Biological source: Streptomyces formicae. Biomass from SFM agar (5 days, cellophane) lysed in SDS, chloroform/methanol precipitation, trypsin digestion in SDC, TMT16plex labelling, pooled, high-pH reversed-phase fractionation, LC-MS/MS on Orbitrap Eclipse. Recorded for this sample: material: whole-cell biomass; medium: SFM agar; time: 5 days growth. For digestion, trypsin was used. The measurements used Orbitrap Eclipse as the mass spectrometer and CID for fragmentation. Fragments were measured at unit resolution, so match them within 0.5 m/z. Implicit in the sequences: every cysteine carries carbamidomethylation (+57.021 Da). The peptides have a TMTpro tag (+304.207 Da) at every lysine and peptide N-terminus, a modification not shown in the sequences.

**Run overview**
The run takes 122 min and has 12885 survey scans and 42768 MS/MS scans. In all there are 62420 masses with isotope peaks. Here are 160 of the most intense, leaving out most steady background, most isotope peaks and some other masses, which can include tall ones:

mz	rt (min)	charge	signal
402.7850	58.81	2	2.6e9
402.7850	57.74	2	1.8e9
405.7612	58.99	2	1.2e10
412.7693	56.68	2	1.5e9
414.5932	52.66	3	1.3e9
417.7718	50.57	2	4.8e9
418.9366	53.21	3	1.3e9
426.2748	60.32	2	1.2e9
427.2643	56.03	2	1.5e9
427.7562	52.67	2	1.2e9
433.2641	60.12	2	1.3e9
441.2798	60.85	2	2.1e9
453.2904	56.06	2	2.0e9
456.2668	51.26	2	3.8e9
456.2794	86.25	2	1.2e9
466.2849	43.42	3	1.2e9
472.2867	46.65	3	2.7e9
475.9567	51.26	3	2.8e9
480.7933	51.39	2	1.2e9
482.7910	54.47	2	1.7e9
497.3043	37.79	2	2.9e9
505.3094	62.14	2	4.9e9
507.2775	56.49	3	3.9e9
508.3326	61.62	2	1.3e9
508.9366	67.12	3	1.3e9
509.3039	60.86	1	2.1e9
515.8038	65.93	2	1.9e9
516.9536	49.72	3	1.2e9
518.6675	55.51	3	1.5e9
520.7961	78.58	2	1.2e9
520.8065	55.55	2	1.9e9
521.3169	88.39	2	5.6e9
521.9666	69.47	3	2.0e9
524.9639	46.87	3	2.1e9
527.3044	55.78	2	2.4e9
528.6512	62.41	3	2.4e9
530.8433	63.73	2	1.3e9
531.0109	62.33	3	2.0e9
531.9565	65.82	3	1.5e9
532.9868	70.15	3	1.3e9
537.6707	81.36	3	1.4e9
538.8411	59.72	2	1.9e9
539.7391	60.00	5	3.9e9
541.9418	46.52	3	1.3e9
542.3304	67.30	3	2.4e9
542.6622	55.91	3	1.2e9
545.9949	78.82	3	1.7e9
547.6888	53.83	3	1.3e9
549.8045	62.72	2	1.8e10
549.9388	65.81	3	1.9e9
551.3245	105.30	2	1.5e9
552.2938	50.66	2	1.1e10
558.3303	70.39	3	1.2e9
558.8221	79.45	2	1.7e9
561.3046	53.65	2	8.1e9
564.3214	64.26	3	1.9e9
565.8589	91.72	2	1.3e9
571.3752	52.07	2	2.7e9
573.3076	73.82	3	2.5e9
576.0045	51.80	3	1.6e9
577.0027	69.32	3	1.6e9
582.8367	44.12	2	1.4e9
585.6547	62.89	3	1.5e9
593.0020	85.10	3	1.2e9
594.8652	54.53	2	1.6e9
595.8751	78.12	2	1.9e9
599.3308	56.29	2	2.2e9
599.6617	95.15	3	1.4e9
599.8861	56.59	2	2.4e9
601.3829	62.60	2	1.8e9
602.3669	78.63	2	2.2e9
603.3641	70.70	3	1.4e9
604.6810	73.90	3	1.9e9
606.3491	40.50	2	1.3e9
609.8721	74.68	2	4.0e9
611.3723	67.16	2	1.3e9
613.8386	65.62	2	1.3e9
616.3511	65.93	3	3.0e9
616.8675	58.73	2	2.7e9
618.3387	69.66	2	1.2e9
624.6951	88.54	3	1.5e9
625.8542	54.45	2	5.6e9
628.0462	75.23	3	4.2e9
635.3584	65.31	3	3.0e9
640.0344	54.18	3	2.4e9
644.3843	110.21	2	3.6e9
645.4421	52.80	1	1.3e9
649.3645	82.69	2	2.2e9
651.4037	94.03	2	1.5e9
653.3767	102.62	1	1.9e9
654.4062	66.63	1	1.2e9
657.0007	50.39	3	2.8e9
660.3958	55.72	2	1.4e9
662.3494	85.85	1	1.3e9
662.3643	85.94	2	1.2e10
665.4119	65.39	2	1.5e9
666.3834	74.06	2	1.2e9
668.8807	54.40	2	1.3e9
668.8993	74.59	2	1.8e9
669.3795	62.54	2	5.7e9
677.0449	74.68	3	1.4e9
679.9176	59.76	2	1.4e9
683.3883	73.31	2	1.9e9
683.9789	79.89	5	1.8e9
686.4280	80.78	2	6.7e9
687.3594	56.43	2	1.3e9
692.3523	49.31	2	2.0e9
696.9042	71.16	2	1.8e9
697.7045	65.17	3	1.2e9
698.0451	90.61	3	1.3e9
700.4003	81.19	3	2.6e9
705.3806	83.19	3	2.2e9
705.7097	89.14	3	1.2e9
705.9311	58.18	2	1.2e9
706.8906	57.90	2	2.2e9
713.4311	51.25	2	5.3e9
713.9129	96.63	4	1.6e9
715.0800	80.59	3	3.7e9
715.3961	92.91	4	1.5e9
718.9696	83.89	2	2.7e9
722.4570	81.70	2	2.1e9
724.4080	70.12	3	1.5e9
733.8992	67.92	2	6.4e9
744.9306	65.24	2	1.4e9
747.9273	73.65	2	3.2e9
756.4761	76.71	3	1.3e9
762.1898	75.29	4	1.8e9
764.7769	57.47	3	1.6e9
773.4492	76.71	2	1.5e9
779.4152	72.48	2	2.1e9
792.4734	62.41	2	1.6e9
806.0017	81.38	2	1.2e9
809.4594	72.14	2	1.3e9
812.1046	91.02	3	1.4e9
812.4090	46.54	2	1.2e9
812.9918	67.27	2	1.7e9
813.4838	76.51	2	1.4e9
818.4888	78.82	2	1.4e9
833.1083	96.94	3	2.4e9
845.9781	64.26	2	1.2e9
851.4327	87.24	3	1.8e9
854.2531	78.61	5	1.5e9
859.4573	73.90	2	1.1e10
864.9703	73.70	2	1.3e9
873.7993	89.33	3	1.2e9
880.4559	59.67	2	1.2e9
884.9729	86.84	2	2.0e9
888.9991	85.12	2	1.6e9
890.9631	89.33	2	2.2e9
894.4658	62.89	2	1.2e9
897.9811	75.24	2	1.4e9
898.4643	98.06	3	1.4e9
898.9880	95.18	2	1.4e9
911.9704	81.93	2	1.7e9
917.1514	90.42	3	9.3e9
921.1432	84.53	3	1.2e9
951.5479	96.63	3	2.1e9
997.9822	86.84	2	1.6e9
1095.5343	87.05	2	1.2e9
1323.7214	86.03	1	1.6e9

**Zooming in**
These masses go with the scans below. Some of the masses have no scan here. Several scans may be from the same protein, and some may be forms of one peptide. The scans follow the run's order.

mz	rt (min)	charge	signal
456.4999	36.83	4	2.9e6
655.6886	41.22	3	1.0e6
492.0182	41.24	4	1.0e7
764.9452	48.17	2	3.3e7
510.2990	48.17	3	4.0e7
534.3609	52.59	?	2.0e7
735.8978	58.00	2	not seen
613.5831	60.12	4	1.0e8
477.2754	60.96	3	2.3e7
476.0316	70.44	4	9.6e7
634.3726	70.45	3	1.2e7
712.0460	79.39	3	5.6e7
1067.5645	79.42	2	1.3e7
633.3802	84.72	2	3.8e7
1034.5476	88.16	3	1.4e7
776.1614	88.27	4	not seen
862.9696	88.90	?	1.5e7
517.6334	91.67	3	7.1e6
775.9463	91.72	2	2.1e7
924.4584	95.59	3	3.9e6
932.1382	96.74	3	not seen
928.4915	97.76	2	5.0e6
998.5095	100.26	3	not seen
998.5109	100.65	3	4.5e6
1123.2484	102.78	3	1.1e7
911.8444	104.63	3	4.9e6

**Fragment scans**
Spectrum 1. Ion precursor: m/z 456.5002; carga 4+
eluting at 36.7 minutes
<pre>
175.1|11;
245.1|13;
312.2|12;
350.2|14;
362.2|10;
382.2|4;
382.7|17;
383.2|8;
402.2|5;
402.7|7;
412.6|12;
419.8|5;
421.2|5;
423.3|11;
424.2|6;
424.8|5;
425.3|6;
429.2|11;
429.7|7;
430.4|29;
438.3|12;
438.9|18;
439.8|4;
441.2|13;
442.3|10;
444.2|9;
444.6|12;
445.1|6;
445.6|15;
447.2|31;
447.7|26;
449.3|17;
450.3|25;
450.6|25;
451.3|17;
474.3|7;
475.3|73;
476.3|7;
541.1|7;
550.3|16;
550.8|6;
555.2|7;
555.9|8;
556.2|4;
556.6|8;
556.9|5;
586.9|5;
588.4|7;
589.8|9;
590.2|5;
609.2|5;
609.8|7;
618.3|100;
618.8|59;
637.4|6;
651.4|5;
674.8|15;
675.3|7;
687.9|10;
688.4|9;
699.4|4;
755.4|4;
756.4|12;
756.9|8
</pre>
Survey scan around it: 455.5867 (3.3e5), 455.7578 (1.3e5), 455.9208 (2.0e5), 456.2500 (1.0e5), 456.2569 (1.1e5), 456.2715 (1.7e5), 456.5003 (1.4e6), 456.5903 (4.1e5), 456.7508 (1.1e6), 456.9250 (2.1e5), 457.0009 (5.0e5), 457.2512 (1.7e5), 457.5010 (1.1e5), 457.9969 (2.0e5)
Sequences that fit: {"GLIGNRPCTTHHR": "confident"}
Peak assignments: 175.1 y_1; 312.2 y_2; 449.3 y_3; 550.3 y_4; 651.4 y_5; 589.8 y_9^2+; 618.3 y_10^2+; 674.8 y_11^2+; 362.2 b_1; 475.3 b_2; 588.4 b_3; 586.9 b_8^2+; 637.4 b_9^2+; 687.9 b_10^2+; 756.4 b_11^2+; 447.2 a_2; 476.3 b_2 isotope

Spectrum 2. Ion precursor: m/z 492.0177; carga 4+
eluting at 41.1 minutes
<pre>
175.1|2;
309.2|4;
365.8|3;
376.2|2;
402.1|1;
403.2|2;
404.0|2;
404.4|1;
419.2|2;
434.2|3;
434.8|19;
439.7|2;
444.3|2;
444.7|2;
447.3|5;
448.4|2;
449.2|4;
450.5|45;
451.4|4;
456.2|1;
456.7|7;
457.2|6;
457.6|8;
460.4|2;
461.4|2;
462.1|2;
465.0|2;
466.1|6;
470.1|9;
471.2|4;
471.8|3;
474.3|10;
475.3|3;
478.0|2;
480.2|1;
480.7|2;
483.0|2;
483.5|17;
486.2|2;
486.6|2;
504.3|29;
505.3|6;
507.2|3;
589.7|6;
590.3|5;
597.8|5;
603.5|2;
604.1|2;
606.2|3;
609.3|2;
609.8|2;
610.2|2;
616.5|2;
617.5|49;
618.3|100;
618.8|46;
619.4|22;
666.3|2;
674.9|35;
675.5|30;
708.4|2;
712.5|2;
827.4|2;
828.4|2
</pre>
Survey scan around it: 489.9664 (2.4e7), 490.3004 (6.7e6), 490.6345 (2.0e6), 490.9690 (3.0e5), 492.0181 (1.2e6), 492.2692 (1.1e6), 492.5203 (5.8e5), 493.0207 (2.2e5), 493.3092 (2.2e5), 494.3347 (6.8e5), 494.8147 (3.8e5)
Against scan 1, the neutral mass is about 142.07 Da heavier. Recurring here: that scan's y_3, y_10^2+ and y_11^2+. Moved by the same mass, divided by the ion's charge: that scan's b_1 to 504.3 (b_3 here), b_2 to 617.5 (b_4 here), b_9^2+ to 708.4 (b_11^2+ here).
Sequences that fit: {"AAGLIGNRPCTTHHR": "confident"}
Peak assignments: 449.2 y_3; 618.3 y_10^2+; 674.9 y_11^2+; 450.5 y_11^3+; 447.3 b_2; 504.3 b_3; 617.5 b_4; 708.4 b_11^2+; 712.5 b_5-18; 505.3 b_3 isotope

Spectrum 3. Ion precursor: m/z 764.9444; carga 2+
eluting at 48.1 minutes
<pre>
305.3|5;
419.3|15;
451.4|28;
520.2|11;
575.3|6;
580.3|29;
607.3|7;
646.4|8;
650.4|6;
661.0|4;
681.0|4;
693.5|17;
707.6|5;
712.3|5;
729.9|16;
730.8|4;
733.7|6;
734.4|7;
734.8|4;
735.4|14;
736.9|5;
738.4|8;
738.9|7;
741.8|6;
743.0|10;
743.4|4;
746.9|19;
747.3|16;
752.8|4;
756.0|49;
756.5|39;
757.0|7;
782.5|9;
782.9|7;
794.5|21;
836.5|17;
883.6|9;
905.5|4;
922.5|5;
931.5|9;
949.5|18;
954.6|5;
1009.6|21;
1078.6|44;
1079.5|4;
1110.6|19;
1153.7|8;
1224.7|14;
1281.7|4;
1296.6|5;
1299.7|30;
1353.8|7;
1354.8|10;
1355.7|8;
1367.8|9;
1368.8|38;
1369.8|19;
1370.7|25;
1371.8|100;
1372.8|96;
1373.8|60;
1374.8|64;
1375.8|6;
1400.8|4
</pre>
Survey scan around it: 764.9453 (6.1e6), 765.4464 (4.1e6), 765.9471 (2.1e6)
Sequences that fit: {"NTSQTLEK": "confident"}
Peak assignments: 451.4 y_1; 580.3 y_2; 693.5 y_3; 794.5 y_4; 922.5 y_5; 1009.6 y_6; 1110.6 y_7; 419.3 b_1; 520.2 b_2; 607.3 b_3; 735.4 b_4; 836.5 b_5; 949.5 b_6; 1078.6 b_7; 905.5 y_5-17; 931.5 b_6-18; 756.0 parent-18^2+; 1079.5 b_7 isotope

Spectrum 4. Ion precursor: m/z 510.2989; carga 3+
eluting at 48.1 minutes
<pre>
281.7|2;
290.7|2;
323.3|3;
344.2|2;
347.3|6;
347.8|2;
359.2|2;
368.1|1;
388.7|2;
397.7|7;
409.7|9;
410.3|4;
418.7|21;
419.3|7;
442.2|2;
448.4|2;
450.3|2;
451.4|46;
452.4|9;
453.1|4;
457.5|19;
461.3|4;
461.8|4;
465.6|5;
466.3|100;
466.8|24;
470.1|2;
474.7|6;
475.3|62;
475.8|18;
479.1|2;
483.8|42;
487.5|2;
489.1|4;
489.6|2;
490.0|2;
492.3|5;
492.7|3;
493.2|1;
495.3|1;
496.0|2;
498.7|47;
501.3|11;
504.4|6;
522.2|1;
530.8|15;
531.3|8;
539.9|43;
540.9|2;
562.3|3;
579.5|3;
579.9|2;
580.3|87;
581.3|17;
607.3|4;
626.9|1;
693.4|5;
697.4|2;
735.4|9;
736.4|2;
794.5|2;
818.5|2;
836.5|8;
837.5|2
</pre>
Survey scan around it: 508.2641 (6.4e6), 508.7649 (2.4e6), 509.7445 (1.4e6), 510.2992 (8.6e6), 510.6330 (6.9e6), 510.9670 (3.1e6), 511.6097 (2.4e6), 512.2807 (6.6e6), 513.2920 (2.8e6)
The same neutral mass as scan 3, at another charge and at about the same time. The peaks in common include scan 3's b_1, b_3, b_4, b_5, y_1, y_2, y_3 and y_4.
Sequences that fit: {"NTSQTLEK": "confident"}
Peak assignments: 451.4 y_1; 580.3 y_2; 693.4 y_3; 347.3 y_3^2+; 794.5 y_4; 397.7 y_4^2+; 461.8 y_5^2+; 419.3 b_1; 607.3 b_3; 735.4 b_4; 836.5 b_5; 418.7 b_5^2+; 475.3 b_6^2+; 539.9 b_7^2+; 818.5 b_5-18; 409.7 b_5-18^2+; 466.3 b_6-18^2+; 530.8 b_7-18^2+; 492.3 a_2; 452.4 y_1 isotope; 581.3 y_2 isotope; 736.4 b_4 isotope; 837.5 b_5 isotope

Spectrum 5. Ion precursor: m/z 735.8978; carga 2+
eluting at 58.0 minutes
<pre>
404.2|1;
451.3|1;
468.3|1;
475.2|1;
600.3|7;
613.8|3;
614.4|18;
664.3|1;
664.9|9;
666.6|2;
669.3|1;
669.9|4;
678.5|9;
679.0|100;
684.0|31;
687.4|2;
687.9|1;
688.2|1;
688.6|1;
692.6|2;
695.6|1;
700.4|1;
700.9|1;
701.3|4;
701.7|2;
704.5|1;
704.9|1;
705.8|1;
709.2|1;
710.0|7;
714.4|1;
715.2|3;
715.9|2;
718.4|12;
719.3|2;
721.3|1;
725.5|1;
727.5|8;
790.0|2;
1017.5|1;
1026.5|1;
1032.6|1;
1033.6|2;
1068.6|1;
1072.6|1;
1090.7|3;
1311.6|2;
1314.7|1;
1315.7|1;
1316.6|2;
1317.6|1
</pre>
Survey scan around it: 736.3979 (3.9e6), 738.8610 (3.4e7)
Sequences that fit: unassigned

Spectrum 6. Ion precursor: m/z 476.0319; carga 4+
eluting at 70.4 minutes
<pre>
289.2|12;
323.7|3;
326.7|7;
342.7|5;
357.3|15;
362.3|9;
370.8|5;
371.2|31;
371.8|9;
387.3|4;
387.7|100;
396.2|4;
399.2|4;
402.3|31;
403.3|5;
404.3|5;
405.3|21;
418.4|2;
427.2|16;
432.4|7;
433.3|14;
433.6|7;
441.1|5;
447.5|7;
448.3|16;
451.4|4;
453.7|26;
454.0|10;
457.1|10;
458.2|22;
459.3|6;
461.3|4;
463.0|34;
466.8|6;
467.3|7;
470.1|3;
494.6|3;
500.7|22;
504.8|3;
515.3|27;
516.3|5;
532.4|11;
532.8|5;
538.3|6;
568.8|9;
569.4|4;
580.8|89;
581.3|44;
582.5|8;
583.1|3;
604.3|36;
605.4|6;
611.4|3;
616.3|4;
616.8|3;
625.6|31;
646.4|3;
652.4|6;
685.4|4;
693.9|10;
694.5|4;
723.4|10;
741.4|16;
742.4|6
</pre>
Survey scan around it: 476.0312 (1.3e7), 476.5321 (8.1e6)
Sequences that fit: {"LADHPGIQLHLIGGR": "confident"}
Peak assignments: 289.2 y_3; 402.3 y_4; 515.3 y_5; 652.4 y_6; 532.4 y_10^2+; 580.8 y_11^2+; 387.7 y_11^3+; 433.3 y_12^3+; 604.3 b_3; 741.4 b_4; 371.2 b_4^2+; 448.3 b_6^2+; 504.8 b_7^2+; 568.8 b_8^2+; 625.6 b_9^2+; 693.9 b_10^2+; 463.0 b_10^3+; 723.4 b_4-18; 403.3 y_4 isotope; 516.3 y_5 isotope; 605.4 b_3 isotope

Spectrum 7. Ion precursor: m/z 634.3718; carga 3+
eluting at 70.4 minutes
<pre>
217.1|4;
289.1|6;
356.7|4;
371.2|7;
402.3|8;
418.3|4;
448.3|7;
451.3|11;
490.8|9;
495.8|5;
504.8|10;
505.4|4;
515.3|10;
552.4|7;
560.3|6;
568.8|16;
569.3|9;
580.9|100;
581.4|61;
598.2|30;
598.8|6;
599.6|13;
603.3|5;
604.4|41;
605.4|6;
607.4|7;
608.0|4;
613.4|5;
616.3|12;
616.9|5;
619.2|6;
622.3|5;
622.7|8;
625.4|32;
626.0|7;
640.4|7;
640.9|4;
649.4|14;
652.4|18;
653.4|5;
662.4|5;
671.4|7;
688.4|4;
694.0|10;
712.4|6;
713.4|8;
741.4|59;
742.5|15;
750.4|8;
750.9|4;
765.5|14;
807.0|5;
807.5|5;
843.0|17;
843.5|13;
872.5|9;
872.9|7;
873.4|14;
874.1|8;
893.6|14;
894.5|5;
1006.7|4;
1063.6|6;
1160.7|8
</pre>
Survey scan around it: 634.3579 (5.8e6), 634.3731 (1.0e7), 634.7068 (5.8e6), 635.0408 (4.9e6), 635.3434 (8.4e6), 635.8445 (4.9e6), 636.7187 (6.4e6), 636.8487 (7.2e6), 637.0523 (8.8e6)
Same neutral mass as scan 6, at another charge and at about the same time. Shared peaks include scan 6's b_8^2+, b_9^2+, b_10^2+, y_3, y_4, y_5, y_6 and y_11^2+.
Sequences that fit: {"LADHPGIQLHLIGGR": "confident"}
Peak assignments: 289.1 y_3; 402.3 y_4; 515.3 y_5; 652.4 y_6; 765.5 y_7; 893.6 y_8; 1006.7 y_9; 1063.6 y_10; 1160.7 y_11; 580.9 y_11^2+; 649.4 y_12^2+; 418.3 b_1; 604.4 b_3; 741.4 b_4; 371.2 b_4^2+; 448.3 b_6^2+; 504.8 b_7^2+; 568.8 b_8^2+; 625.4 b_9^2+; 694.0 b_10^2+; 750.4 b_11^2+; 807.0 b_12^2+; 616.3 b_9-18^2+; 713.4 a_4; 605.4 b_3 isotope; 653.4 y_6 isotope; 894.5 y_8 isotope

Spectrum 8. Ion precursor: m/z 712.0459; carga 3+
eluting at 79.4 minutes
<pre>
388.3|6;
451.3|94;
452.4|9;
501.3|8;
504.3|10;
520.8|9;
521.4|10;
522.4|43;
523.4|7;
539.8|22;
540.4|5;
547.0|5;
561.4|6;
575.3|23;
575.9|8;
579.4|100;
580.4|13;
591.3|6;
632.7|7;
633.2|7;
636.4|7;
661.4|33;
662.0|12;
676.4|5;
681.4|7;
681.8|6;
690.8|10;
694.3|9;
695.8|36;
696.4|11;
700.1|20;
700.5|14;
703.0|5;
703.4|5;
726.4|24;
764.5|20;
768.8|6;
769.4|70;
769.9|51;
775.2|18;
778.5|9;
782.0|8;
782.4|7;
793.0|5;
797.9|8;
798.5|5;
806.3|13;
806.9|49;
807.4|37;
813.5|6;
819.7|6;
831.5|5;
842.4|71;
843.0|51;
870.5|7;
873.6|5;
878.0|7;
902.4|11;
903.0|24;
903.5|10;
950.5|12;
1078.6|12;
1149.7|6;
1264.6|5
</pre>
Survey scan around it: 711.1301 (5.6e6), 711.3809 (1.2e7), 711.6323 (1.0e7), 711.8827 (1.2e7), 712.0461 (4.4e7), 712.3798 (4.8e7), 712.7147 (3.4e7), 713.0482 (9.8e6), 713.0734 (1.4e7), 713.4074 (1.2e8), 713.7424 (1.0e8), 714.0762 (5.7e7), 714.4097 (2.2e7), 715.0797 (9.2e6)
Sequences that fit: {"MTVQWGAADGSFGAK": "confident"}
Peak assignments: 451.3 y_1; 522.4 y_2; 579.4 y_3; 726.4 y_4; 813.5 y_5; 870.5 y_6; 636.4 b_3; 764.5 b_4; 950.5 b_5; 1078.6 b_7; 539.8 b_7^2+; 1149.7 b_8; 575.3 b_8^2+; 1264.6 b_9; 661.4 b_10^2+; 778.5 b_12^2+; 806.9 b_13^2+; 842.4 b_14^2+; 561.4 y_3-18; 695.8 b_11-18^2+; 769.4 b_12-18^2+; 797.9 b_13-18^2+; 504.3 y_2-18 or b_6^2+; 452.4 y_1 isotope; 523.4 y_2 isotope; 580.4 y_3 isotope

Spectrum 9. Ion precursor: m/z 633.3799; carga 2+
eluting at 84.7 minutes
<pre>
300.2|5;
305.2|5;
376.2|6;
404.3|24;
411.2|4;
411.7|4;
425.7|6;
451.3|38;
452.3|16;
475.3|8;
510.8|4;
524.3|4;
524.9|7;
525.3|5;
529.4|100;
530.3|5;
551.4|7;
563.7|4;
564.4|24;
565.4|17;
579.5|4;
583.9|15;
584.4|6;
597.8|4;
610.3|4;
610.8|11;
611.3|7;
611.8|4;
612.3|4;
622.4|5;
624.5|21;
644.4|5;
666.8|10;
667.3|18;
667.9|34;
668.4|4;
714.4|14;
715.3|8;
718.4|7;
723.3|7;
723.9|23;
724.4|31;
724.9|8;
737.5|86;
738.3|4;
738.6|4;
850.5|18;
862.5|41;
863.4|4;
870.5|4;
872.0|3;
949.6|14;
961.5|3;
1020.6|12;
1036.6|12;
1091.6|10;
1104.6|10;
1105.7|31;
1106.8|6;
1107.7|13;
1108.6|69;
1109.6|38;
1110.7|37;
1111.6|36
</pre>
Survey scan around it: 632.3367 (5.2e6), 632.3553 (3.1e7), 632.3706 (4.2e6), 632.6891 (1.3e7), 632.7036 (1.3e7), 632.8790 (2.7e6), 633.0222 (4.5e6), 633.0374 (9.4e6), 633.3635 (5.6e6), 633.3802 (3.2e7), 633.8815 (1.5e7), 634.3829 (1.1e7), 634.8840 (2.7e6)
Sequences that fit: {"VFADLVAAR": "confident"}
Peak assignments: 529.4 y_5; 644.4 y_6; 862.5 y_8; 404.3 b_1; 551.4 b_2; 622.4 b_3; 737.5 b_4; 850.5 b_5; 949.6 b_6; 1020.6 b_7; 1091.6 b_8; 300.2 y_3-17; 376.2 a_1; 624.5 parent-18^2+; 530.3 y_5 isotope; 738.3 b_4 isotope; 863.4 y_8 isotope

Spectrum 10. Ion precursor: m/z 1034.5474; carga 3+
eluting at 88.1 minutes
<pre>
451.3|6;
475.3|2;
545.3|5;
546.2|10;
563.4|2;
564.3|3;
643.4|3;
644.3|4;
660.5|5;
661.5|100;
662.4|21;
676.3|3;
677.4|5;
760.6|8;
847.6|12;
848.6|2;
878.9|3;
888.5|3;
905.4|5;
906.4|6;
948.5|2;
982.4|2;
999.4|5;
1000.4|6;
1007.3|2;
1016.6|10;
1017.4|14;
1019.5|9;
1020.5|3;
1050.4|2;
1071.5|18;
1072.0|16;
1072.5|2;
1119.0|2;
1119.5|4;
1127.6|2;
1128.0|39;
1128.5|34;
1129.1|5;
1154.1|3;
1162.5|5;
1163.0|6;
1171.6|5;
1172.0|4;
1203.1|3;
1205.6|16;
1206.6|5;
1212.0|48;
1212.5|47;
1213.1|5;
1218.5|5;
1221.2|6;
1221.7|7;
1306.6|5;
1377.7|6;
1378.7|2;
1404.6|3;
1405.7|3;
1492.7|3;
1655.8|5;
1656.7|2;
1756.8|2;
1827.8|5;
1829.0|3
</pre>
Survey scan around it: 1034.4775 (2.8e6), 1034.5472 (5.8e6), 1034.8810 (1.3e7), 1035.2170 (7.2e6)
Sequences that fit: {"VENAETAWTADYTAGQEISVPLK": "confident"}
Peak assignments: 451.3 y_1; 564.3 y_2; 661.5 y_3; 760.6 y_4; 847.6 y_5; 948.5 b_6; 1019.5 b_7; 1205.6 b_8; 1306.6 b_9; 1377.7 b_10; 1492.7 b_11; 1655.8 b_12; 1756.8 b_13; 878.9 b_13^2+; 1827.8 b_14; 1071.5 b_17^2+; 1171.6 b_19^2+; 1221.2 b_20^2+; 643.4 y_3-18; 905.4 b_14-18^2+; 1212.0 b_20-18^2+; 1128.0 b_18^2+ or y_18^2+; 662.4 y_3 isotope; 848.6 y_5 isotope; 1020.5 b_7 isotope; 1206.6 b_8 isotope; 1378.7 b_10 isotope; 1656.7 b_12 isotope; 1829.0 b_14 isotope

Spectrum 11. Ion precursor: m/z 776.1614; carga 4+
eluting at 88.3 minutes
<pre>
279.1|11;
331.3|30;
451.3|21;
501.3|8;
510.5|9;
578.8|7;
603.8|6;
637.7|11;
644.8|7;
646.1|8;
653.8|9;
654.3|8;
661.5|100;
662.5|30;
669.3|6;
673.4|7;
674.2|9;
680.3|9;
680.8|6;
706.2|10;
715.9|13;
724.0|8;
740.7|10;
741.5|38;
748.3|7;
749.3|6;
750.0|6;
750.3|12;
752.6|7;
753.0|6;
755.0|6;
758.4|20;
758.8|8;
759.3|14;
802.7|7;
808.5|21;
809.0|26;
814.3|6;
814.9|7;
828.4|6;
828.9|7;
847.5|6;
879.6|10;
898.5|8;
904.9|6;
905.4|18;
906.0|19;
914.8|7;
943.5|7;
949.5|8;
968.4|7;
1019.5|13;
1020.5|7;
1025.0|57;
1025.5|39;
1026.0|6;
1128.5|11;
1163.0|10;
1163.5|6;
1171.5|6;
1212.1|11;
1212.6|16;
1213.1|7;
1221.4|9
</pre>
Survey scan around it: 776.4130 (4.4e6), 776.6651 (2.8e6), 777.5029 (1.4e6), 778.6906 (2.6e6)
The same neutral mass as scan 10, at another charge and at about the same time. Shared peaks include scan 10's b_7, b_19^2+, b_20^2+, y_1 and y_3.
Sequences that fit: {"VENAETAWTADYTAGQEISVPLK": "fairly confident"}
Peak assignments: 451.3 y_1; 661.5 y_3; 331.3 y_3^2+; 673.4 y_10^2+; 724.0 y_11^2+; 898.5 y_14^2+; 949.5 y_15^2+; 1019.5 b_7; 510.5 b_7^2+; 653.8 b_9^2+; 828.4 b_12^2+; 1171.5 b_19^2+; 1221.4 b_20^2+; 905.4 b_14-18^2+; 1212.1 b_20-18^2+; 1128.5 y_18^2+ or b_18^2+; 662.5 y_3 isotope; 1020.5 b_7 isotope

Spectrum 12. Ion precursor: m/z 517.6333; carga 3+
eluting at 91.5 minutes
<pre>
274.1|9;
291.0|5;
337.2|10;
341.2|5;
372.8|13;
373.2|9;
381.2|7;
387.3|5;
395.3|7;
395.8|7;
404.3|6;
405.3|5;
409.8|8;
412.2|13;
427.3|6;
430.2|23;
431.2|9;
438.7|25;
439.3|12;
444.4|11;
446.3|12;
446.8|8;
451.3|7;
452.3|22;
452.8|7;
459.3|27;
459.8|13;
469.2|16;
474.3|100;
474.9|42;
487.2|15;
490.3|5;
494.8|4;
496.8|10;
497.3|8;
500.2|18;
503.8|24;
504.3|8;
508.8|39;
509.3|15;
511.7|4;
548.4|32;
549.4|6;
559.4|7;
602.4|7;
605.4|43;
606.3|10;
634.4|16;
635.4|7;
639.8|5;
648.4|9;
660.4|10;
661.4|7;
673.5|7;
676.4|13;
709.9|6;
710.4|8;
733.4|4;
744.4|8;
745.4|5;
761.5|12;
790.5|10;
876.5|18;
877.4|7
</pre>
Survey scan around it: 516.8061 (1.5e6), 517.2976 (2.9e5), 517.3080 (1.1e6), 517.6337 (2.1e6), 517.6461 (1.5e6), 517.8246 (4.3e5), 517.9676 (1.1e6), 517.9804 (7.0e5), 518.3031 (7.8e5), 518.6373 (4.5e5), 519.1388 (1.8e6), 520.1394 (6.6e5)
Sequences that fit: {"SPLAAFTDAVVR": "confident"}
Peak assignments: 274.1 y_2; 373.2 y_3; 444.4 y_4; 559.4 y_5; 660.4 y_6; 404.3 y_7^2+; 474.9 y_9^2+; 602.4 b_3; 673.5 b_4; 744.4 b_5; 446.3 b_6^2+; 496.8 b_7^2+; 427.3 y_4-17

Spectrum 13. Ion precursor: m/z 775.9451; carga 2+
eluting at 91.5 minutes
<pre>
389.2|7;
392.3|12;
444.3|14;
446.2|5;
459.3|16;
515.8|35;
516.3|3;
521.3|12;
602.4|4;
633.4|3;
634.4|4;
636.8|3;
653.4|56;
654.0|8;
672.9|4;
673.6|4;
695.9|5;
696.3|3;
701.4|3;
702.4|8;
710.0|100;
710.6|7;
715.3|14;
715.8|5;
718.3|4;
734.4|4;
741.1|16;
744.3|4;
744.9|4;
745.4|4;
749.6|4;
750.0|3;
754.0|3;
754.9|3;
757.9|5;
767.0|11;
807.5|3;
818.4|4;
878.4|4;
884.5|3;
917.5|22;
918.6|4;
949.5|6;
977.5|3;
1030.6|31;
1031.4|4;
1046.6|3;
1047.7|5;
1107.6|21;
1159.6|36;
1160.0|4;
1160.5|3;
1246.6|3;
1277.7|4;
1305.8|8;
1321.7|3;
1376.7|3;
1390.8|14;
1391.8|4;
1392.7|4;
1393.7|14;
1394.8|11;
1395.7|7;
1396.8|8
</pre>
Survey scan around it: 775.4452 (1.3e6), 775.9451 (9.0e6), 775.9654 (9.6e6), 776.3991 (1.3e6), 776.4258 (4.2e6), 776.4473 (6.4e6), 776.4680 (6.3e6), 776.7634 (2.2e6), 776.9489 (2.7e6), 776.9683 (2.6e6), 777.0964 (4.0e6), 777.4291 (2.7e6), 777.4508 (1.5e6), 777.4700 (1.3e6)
The same neutral mass as scan 12, in a different charge state and at about the same time. Shared peaks include that scan's b_3, b_5 and y_4.
Sequences that fit: {"SPLAAFTDAVVR": "confident"}
Peak assignments: 444.3 y_4; 807.5 y_7; 878.4 y_8; 949.5 y_9; 1159.6 y_11; 392.3 b_1; 602.4 b_3; 744.3 b_5; 1107.6 b_8; 1277.7 b_10; 1376.7 b_11; 767.0 parent-18^2+

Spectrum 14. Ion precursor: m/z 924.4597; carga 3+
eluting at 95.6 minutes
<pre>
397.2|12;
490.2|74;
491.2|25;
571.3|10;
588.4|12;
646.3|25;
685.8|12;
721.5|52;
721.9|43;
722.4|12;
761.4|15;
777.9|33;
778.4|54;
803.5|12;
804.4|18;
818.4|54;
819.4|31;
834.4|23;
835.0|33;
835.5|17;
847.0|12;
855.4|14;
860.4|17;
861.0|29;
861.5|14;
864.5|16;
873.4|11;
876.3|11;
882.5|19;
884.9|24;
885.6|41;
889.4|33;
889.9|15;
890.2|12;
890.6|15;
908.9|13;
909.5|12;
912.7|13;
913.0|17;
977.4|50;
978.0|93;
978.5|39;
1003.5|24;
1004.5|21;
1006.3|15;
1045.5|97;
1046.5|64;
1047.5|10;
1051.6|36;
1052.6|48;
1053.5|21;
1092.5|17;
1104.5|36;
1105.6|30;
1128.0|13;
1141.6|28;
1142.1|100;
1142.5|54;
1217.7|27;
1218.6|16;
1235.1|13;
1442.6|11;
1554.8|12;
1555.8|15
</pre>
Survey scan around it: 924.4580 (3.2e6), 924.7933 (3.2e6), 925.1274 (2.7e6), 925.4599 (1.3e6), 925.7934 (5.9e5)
Sequences that fit: {"NYGGDAYPDLAILTNAGDGVWER": "confident"}
Peak assignments: 490.2 y_3; 646.3 y_5; 761.4 y_6; 818.4 y_7; 889.4 y_8; 1003.5 y_9; 1104.5 y_10; 1217.7 y_11; 882.5 b_6; 1045.5 b_7; 1142.5 b_8; 721.5 b_11^2+; 1554.8 b_12; 777.9 b_12^2+; 834.4 b_13^2+; 884.9 b_14^2+; 977.4 b_16^2+; 1006.3 b_17^2+; 1092.5 b_19^2+; 1141.6 b_20^2+; 1235.1 b_21^2+; 571.3 y_4-18; 491.2 y_3 isotope; 819.4 y_7 isotope; 1046.5 b_7 isotope; 1105.6 y_10 isotope; 1218.6 y_11 isotope

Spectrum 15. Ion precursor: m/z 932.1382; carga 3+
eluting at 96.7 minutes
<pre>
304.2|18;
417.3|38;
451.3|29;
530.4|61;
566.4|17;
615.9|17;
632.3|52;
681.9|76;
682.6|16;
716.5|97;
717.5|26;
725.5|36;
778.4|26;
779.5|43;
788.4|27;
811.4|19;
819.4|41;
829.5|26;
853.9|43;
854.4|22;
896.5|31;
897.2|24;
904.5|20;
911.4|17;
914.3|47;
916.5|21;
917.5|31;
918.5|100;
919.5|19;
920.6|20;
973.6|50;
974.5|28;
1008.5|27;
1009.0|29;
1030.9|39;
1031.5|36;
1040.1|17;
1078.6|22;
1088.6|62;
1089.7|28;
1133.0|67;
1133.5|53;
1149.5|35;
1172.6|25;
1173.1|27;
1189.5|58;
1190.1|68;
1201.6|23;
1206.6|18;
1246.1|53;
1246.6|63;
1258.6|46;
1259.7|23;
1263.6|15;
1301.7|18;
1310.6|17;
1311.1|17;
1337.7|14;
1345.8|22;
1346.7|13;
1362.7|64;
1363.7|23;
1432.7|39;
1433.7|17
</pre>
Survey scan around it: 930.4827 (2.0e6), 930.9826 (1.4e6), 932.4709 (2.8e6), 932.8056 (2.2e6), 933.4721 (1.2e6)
Sequences that fit: {"DDGNLVCAGGVSSGIDGSLWLLER": "confident"}
Peak assignments: 304.2 y_2; 417.3 y_3; 530.4 y_4; 716.5 y_5; 829.5 y_6; 916.5 y_7; 973.6 y_8; 1088.6 y_9; 1201.6 y_10; 1258.6 y_11; 1345.8 y_12; 1432.7 y_13; 819.4 b_5; 918.5 b_6; 1078.6 b_7; 1149.5 b_8; 1206.6 b_9; 1263.6 b_10; 1362.7 b_11; 725.5 b_12^2+; 853.9 b_15^2+; 911.4 b_16^2+; 1040.1 b_19^2+; 1133.0 b_20^2+; 1246.1 b_22^2+; 1310.6 b_23^2+; 811.4 y_6-18; 788.4 b_14-18^2+; 1301.7 b_23-18^2+; 1189.5 b_21^2+ or b_9-17; 717.5 y_5 isotope; 919.5 b_6 isotope; 974.5 y_8 isotope; 1089.7 y_9 isotope; 1259.7 y_11 isotope; 1346.7 y_12 isotope; 1363.7 b_11 isotope; 1433.7 y_13 isotope

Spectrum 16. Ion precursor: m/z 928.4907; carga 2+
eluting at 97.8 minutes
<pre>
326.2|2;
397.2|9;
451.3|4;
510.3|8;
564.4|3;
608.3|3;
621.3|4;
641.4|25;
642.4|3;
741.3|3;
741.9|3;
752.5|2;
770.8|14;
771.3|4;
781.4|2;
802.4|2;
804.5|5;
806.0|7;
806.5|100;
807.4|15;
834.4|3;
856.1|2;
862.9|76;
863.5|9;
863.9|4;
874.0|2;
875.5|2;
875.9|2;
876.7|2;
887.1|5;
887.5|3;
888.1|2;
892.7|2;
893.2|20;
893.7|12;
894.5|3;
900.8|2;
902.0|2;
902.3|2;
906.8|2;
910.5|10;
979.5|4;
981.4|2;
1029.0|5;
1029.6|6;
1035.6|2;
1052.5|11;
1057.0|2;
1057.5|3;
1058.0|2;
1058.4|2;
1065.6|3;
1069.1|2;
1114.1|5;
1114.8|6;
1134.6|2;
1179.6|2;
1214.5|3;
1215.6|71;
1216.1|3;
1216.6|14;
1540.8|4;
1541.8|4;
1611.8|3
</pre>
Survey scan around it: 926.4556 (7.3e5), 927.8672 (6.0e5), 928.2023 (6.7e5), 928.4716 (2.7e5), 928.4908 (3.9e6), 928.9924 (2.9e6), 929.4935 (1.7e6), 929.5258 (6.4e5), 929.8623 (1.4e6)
Sequences that fit: {"VANYGGDAYPDLAIL": "fairly confident"}
Peak assignments: 641.4 y_6; 804.5 y_7; 875.5 y_8; 752.5 b_4; 981.4 b_7; 1052.5 b_8; 1215.6 b_9; 1540.8 b_12; 1611.8 b_13; 1029.6 y_10-18; 1035.6 b_8-17; 781.4 a_5; 642.4 y_6 isotope; 1541.8 b_12 isotope

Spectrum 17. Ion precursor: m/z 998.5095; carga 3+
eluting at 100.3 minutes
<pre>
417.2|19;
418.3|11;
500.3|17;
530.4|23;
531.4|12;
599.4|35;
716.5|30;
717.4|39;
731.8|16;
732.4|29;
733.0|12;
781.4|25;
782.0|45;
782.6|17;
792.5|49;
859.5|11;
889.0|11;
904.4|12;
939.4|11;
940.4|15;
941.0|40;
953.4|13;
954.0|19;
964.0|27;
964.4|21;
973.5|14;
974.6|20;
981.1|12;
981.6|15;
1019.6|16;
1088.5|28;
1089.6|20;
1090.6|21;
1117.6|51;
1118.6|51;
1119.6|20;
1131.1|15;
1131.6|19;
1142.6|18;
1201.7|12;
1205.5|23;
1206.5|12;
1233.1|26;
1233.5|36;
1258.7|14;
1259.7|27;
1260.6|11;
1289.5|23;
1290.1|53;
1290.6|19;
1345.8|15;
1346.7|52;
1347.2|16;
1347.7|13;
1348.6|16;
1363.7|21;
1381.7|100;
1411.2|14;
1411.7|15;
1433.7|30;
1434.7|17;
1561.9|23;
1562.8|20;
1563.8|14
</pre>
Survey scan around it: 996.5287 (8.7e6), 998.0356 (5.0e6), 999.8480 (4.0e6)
Sequences that fit: {"VVDDGN(deam)LVCAGGVSSGIDGSLWLLER": "tentative"}
Peak assignments: 417.2 y_3; 530.4 y_4; 716.5 y_5; 973.5 y_8; 1088.5 y_9; 1201.7 y_10; 1258.7 y_11; 1345.8 y_12; 1117.6 b_8; 1348.6 b_10; 1561.9 b_13; 781.4 b_13^2+; 953.4 b_17^2+; 1289.5 b_23^2+; 1259.7 b_9-18; 1089.6 y_9 isotope; 1562.8 b_13 isotope

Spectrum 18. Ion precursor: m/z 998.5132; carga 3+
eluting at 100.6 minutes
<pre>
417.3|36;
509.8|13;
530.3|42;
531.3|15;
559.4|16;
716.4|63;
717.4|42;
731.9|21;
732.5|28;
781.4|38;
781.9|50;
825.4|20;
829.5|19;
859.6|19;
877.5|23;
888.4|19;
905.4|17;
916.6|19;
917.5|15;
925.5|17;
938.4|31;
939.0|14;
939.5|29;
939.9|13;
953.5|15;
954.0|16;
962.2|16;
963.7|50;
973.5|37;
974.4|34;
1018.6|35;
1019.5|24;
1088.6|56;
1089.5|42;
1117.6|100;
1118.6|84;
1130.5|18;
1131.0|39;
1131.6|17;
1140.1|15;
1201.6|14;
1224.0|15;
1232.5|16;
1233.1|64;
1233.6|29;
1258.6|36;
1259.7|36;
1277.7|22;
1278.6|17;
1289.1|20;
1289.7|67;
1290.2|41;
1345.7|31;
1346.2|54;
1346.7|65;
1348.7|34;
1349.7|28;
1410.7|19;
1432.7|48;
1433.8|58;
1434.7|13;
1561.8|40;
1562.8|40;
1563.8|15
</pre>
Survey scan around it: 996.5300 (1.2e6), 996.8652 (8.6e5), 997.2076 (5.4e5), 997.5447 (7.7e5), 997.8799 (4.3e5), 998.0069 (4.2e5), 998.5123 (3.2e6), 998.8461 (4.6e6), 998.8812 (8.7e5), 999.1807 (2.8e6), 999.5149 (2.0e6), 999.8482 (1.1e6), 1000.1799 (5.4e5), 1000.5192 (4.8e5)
Compared with scan 15, this peptide measures about 199.12 Da heavier. The peaks in common include that scan's y_6, y_7, y_8, y_9, y_10, y_11, y_12 and y_13. Shifted by that mass: scan 15's b_5 to 1018.6 (b_7 here), b_6 to 1117.6 (b_8 here), b_7 to 1277.7 (b_9 here), b_8 to 1348.7 (b_10 here), b_11 to 1561.8 (b_13 here).
Sequences that fit: {"VVDDGN(deam)LVCAGGVSSGIDGSLWLLER": "fairly confident"}
Peak assignments: 417.3 y_3; 530.3 y_4; 716.4 y_5; 829.5 y_6; 916.6 y_7; 973.5 y_8; 1088.6 y_9; 1201.6 y_10; 1258.6 y_11; 1345.7 y_12; 1432.7 y_13; 939.0 y_18^2+; 1131.0 y_22^2+; 905.4 b_6; 1018.6 b_7; 509.8 b_7^2+; 1117.6 b_8; 559.4 b_8^2+; 1277.7 b_9; 1348.7 b_10; 731.9 b_12^2+; 1561.8 b_13; 781.4 b_13^2+; 825.4 b_14^2+; 954.0 b_17^2+; 1233.1 b_22^2+; 1289.1 b_23^2+; 1259.7 b_9-18; 877.5 a_6; 531.3 y_4 isotope; 1019.5 b_7 isotope; 1089.5 y_9 isotope; 1118.6 b_8 isotope; 1278.6 b_9 isotope; 1349.7 b_10 isotope; 1562.8 b_13 isotope

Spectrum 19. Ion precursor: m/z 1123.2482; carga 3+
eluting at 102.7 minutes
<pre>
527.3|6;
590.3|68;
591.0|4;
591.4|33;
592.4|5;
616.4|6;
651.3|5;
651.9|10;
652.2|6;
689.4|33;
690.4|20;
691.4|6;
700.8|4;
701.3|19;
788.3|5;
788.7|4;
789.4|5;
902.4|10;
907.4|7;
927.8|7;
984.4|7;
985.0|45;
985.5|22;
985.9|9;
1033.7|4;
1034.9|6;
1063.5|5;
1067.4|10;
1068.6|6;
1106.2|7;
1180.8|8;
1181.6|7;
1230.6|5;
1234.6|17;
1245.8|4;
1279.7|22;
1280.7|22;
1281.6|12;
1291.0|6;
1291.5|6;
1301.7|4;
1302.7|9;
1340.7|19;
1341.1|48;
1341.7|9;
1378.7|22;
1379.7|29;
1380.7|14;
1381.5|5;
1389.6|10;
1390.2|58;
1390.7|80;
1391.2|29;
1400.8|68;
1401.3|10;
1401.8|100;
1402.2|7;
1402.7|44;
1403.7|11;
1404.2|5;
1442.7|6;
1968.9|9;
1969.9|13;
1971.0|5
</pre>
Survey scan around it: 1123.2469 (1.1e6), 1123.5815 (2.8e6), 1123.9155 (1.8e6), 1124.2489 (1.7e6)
Sequences that fit: {"FTASFGTDVAVPGAWDPSAADVIVVPGGGFR": "tentative"}
Peak assignments: 590.3 y_6; 689.4 y_7; 788.3 y_8; 907.4 y_18^2+; 985.0 y_20^2+; 1230.6 b_9; 1301.7 b_10; 1400.8 b_11; 1234.6 b_22^2+; 1340.7 b_24^2+; 1389.6 b_25^2+

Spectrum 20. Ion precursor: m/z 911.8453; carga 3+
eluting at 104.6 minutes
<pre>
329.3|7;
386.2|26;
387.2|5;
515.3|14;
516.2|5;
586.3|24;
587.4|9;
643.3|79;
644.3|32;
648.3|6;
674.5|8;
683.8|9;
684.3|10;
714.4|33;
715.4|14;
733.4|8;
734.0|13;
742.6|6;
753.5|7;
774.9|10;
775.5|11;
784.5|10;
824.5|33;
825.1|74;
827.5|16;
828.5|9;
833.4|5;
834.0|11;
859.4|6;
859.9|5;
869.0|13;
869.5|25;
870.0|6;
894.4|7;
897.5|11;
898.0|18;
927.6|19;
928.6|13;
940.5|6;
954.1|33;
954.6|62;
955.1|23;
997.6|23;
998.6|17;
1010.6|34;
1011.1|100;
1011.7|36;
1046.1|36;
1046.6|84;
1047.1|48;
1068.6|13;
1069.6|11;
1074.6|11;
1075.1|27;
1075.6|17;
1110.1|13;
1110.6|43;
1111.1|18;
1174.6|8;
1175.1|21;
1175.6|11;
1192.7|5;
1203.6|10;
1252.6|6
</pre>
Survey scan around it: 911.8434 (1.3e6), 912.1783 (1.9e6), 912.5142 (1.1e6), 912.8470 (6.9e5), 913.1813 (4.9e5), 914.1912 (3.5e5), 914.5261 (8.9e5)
Sequences that fit: {"VAQAPGVPEAAAVTVAGLLAGAEGPGR": "confident"}
Peak assignments: 329.3 y_3; 386.2 y_4; 515.3 y_5; 586.3 y_6; 643.3 y_7; 714.4 y_8; 827.5 y_9; 940.5 y_10; 997.6 y_11; 1068.6 y_12; 684.3 y_15^2+; 674.5 b_4; 927.6 b_7; 733.4 b_13^2+; 833.4 b_15^2+; 869.0 b_16^2+; 897.5 b_17^2+; 1011.1 b_19^2+; 1046.1 b_20^2+; 1075.1 b_21^2+; 1110.6 b_22^2+; 1175.1 b_23^2+; 1203.6 b_24^2+; 753.5 b_5-18; 824.5 b_15-18^2+; 387.2 y_4 isotope; 516.2 y_5 isotope; 587.4 y_6 isotope; 644.3 y_7 isotope; 715.4 y_8 isotope; 928.6 b_7 isotope; 998.6 y_11 isotope; 1069.6 y_12 isotope

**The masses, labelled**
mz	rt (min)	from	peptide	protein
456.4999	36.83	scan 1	GLIGNRPCTTHHR	ThiJ/PfpI family protein (A0A291QN69)
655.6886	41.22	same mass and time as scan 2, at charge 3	AAGLIGNRPCTTHHR	ThiJ/PfpI family protein (A0A291QN69)
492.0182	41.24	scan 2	AAGLIGNRPCTTHHR	ThiJ/PfpI family protein (A0A291QN69)
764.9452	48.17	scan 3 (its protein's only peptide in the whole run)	NTSQTLEK	Alkaline shock protein 23 (A0A291Q4V4) (rests on one peptide)
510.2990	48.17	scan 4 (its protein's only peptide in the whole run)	NTSQTLEK	Alkaline shock protein 23 (A0A291Q4V4) (rests on one peptide)
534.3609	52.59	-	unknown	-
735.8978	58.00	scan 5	unknown	-
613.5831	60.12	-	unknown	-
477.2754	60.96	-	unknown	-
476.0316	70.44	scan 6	LADHPGIQLHLIGGR	Lactose phosphotransferase system repressor (A0A291QAE9)
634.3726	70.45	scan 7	LADHPGIQLHLIGGR	Lactose phosphotransferase system repressor (A0A291QAE9)
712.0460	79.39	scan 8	MTVQWGAADGSFGAK	VCBS repeat-containing protein (A0A291QMH7)
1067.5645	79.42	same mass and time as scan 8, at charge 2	MTVQWGAADGSFGAK	VCBS repeat-containing protein (A0A291QMH7)
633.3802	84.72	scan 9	VFADLVAAR	RecD-like DNA helicase YrrC (A0A291Q4J5)
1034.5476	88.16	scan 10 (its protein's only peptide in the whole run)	VENAETAWTADYTAGQEISVPLK	purQ (rests on one peptide)
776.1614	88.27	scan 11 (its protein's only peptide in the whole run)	VENAETAWTADYTAGQEISVPLK	purQ (rests on one peptide)
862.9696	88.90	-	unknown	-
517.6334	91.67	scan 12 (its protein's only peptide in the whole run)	SPLAAFTDAVVR	ATP-binding protein (A0A291QGC5) (rests on one peptide)
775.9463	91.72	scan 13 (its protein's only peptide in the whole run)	SPLAAFTDAVVR	ATP-binding protein (A0A291QGC5) (rests on one peptide)
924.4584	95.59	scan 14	NYGGDAYPDLAILTNAGDGVWER	VCBS repeat-containing protein (A0A291QMH7)
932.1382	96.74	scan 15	DDGNLVCAGGVSSGIDGSLWLLER	ThiJ/PfpI family protein (A0A291QN69)
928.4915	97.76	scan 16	VANYGGDAYPDLAIL	VCBS repeat-containing protein (A0A291QMH7)
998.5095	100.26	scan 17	VVDDGN(deam)LVCAGGVSSGIDGSLWLLER (only a guess)	ThiJ/PfpI family protein (A0A291QN69), if the peptide is right
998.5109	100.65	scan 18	VVDDGN(deam)LVCAGGVSSGIDGSLWLLER	ThiJ/PfpI family protein (A0A291QN69)
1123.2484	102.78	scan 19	FTASFGTDVAVPGAWDPSAADVIVVPGGGFR (uncertain)	ThiJ/PfpI family protein (A0A291QN69), if the peptide is right
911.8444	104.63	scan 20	VAQAPGVPEAAAVTVAGLLAGAEGPGR	RecD-like DNA helicase YrrC (A0A291Q4J5)

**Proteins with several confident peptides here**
- Scans 1, 2, 15 and 18: 4 peptides of ThiJ/PfpI family protein (KY5_7926c, A0A291QN69). These scans cover residues 151-165 and 182-207 of its 235 residues. Scans 17 and 19 may belong here too.
- Scans 8, 14 and 16: 3 peptides of VCBS repeat-containing protein (KY5_8032c, A0A291QMH7). These scans cover residues 81-95 and 177-201 of its 248 residues.
- Scans 9 and 20: 2 peptides of RecD-like DNA helicase YrrC (KY5_1504, A0A291Q4J5). These scans cover residues 407-433 and 487-495 of its 734 residues.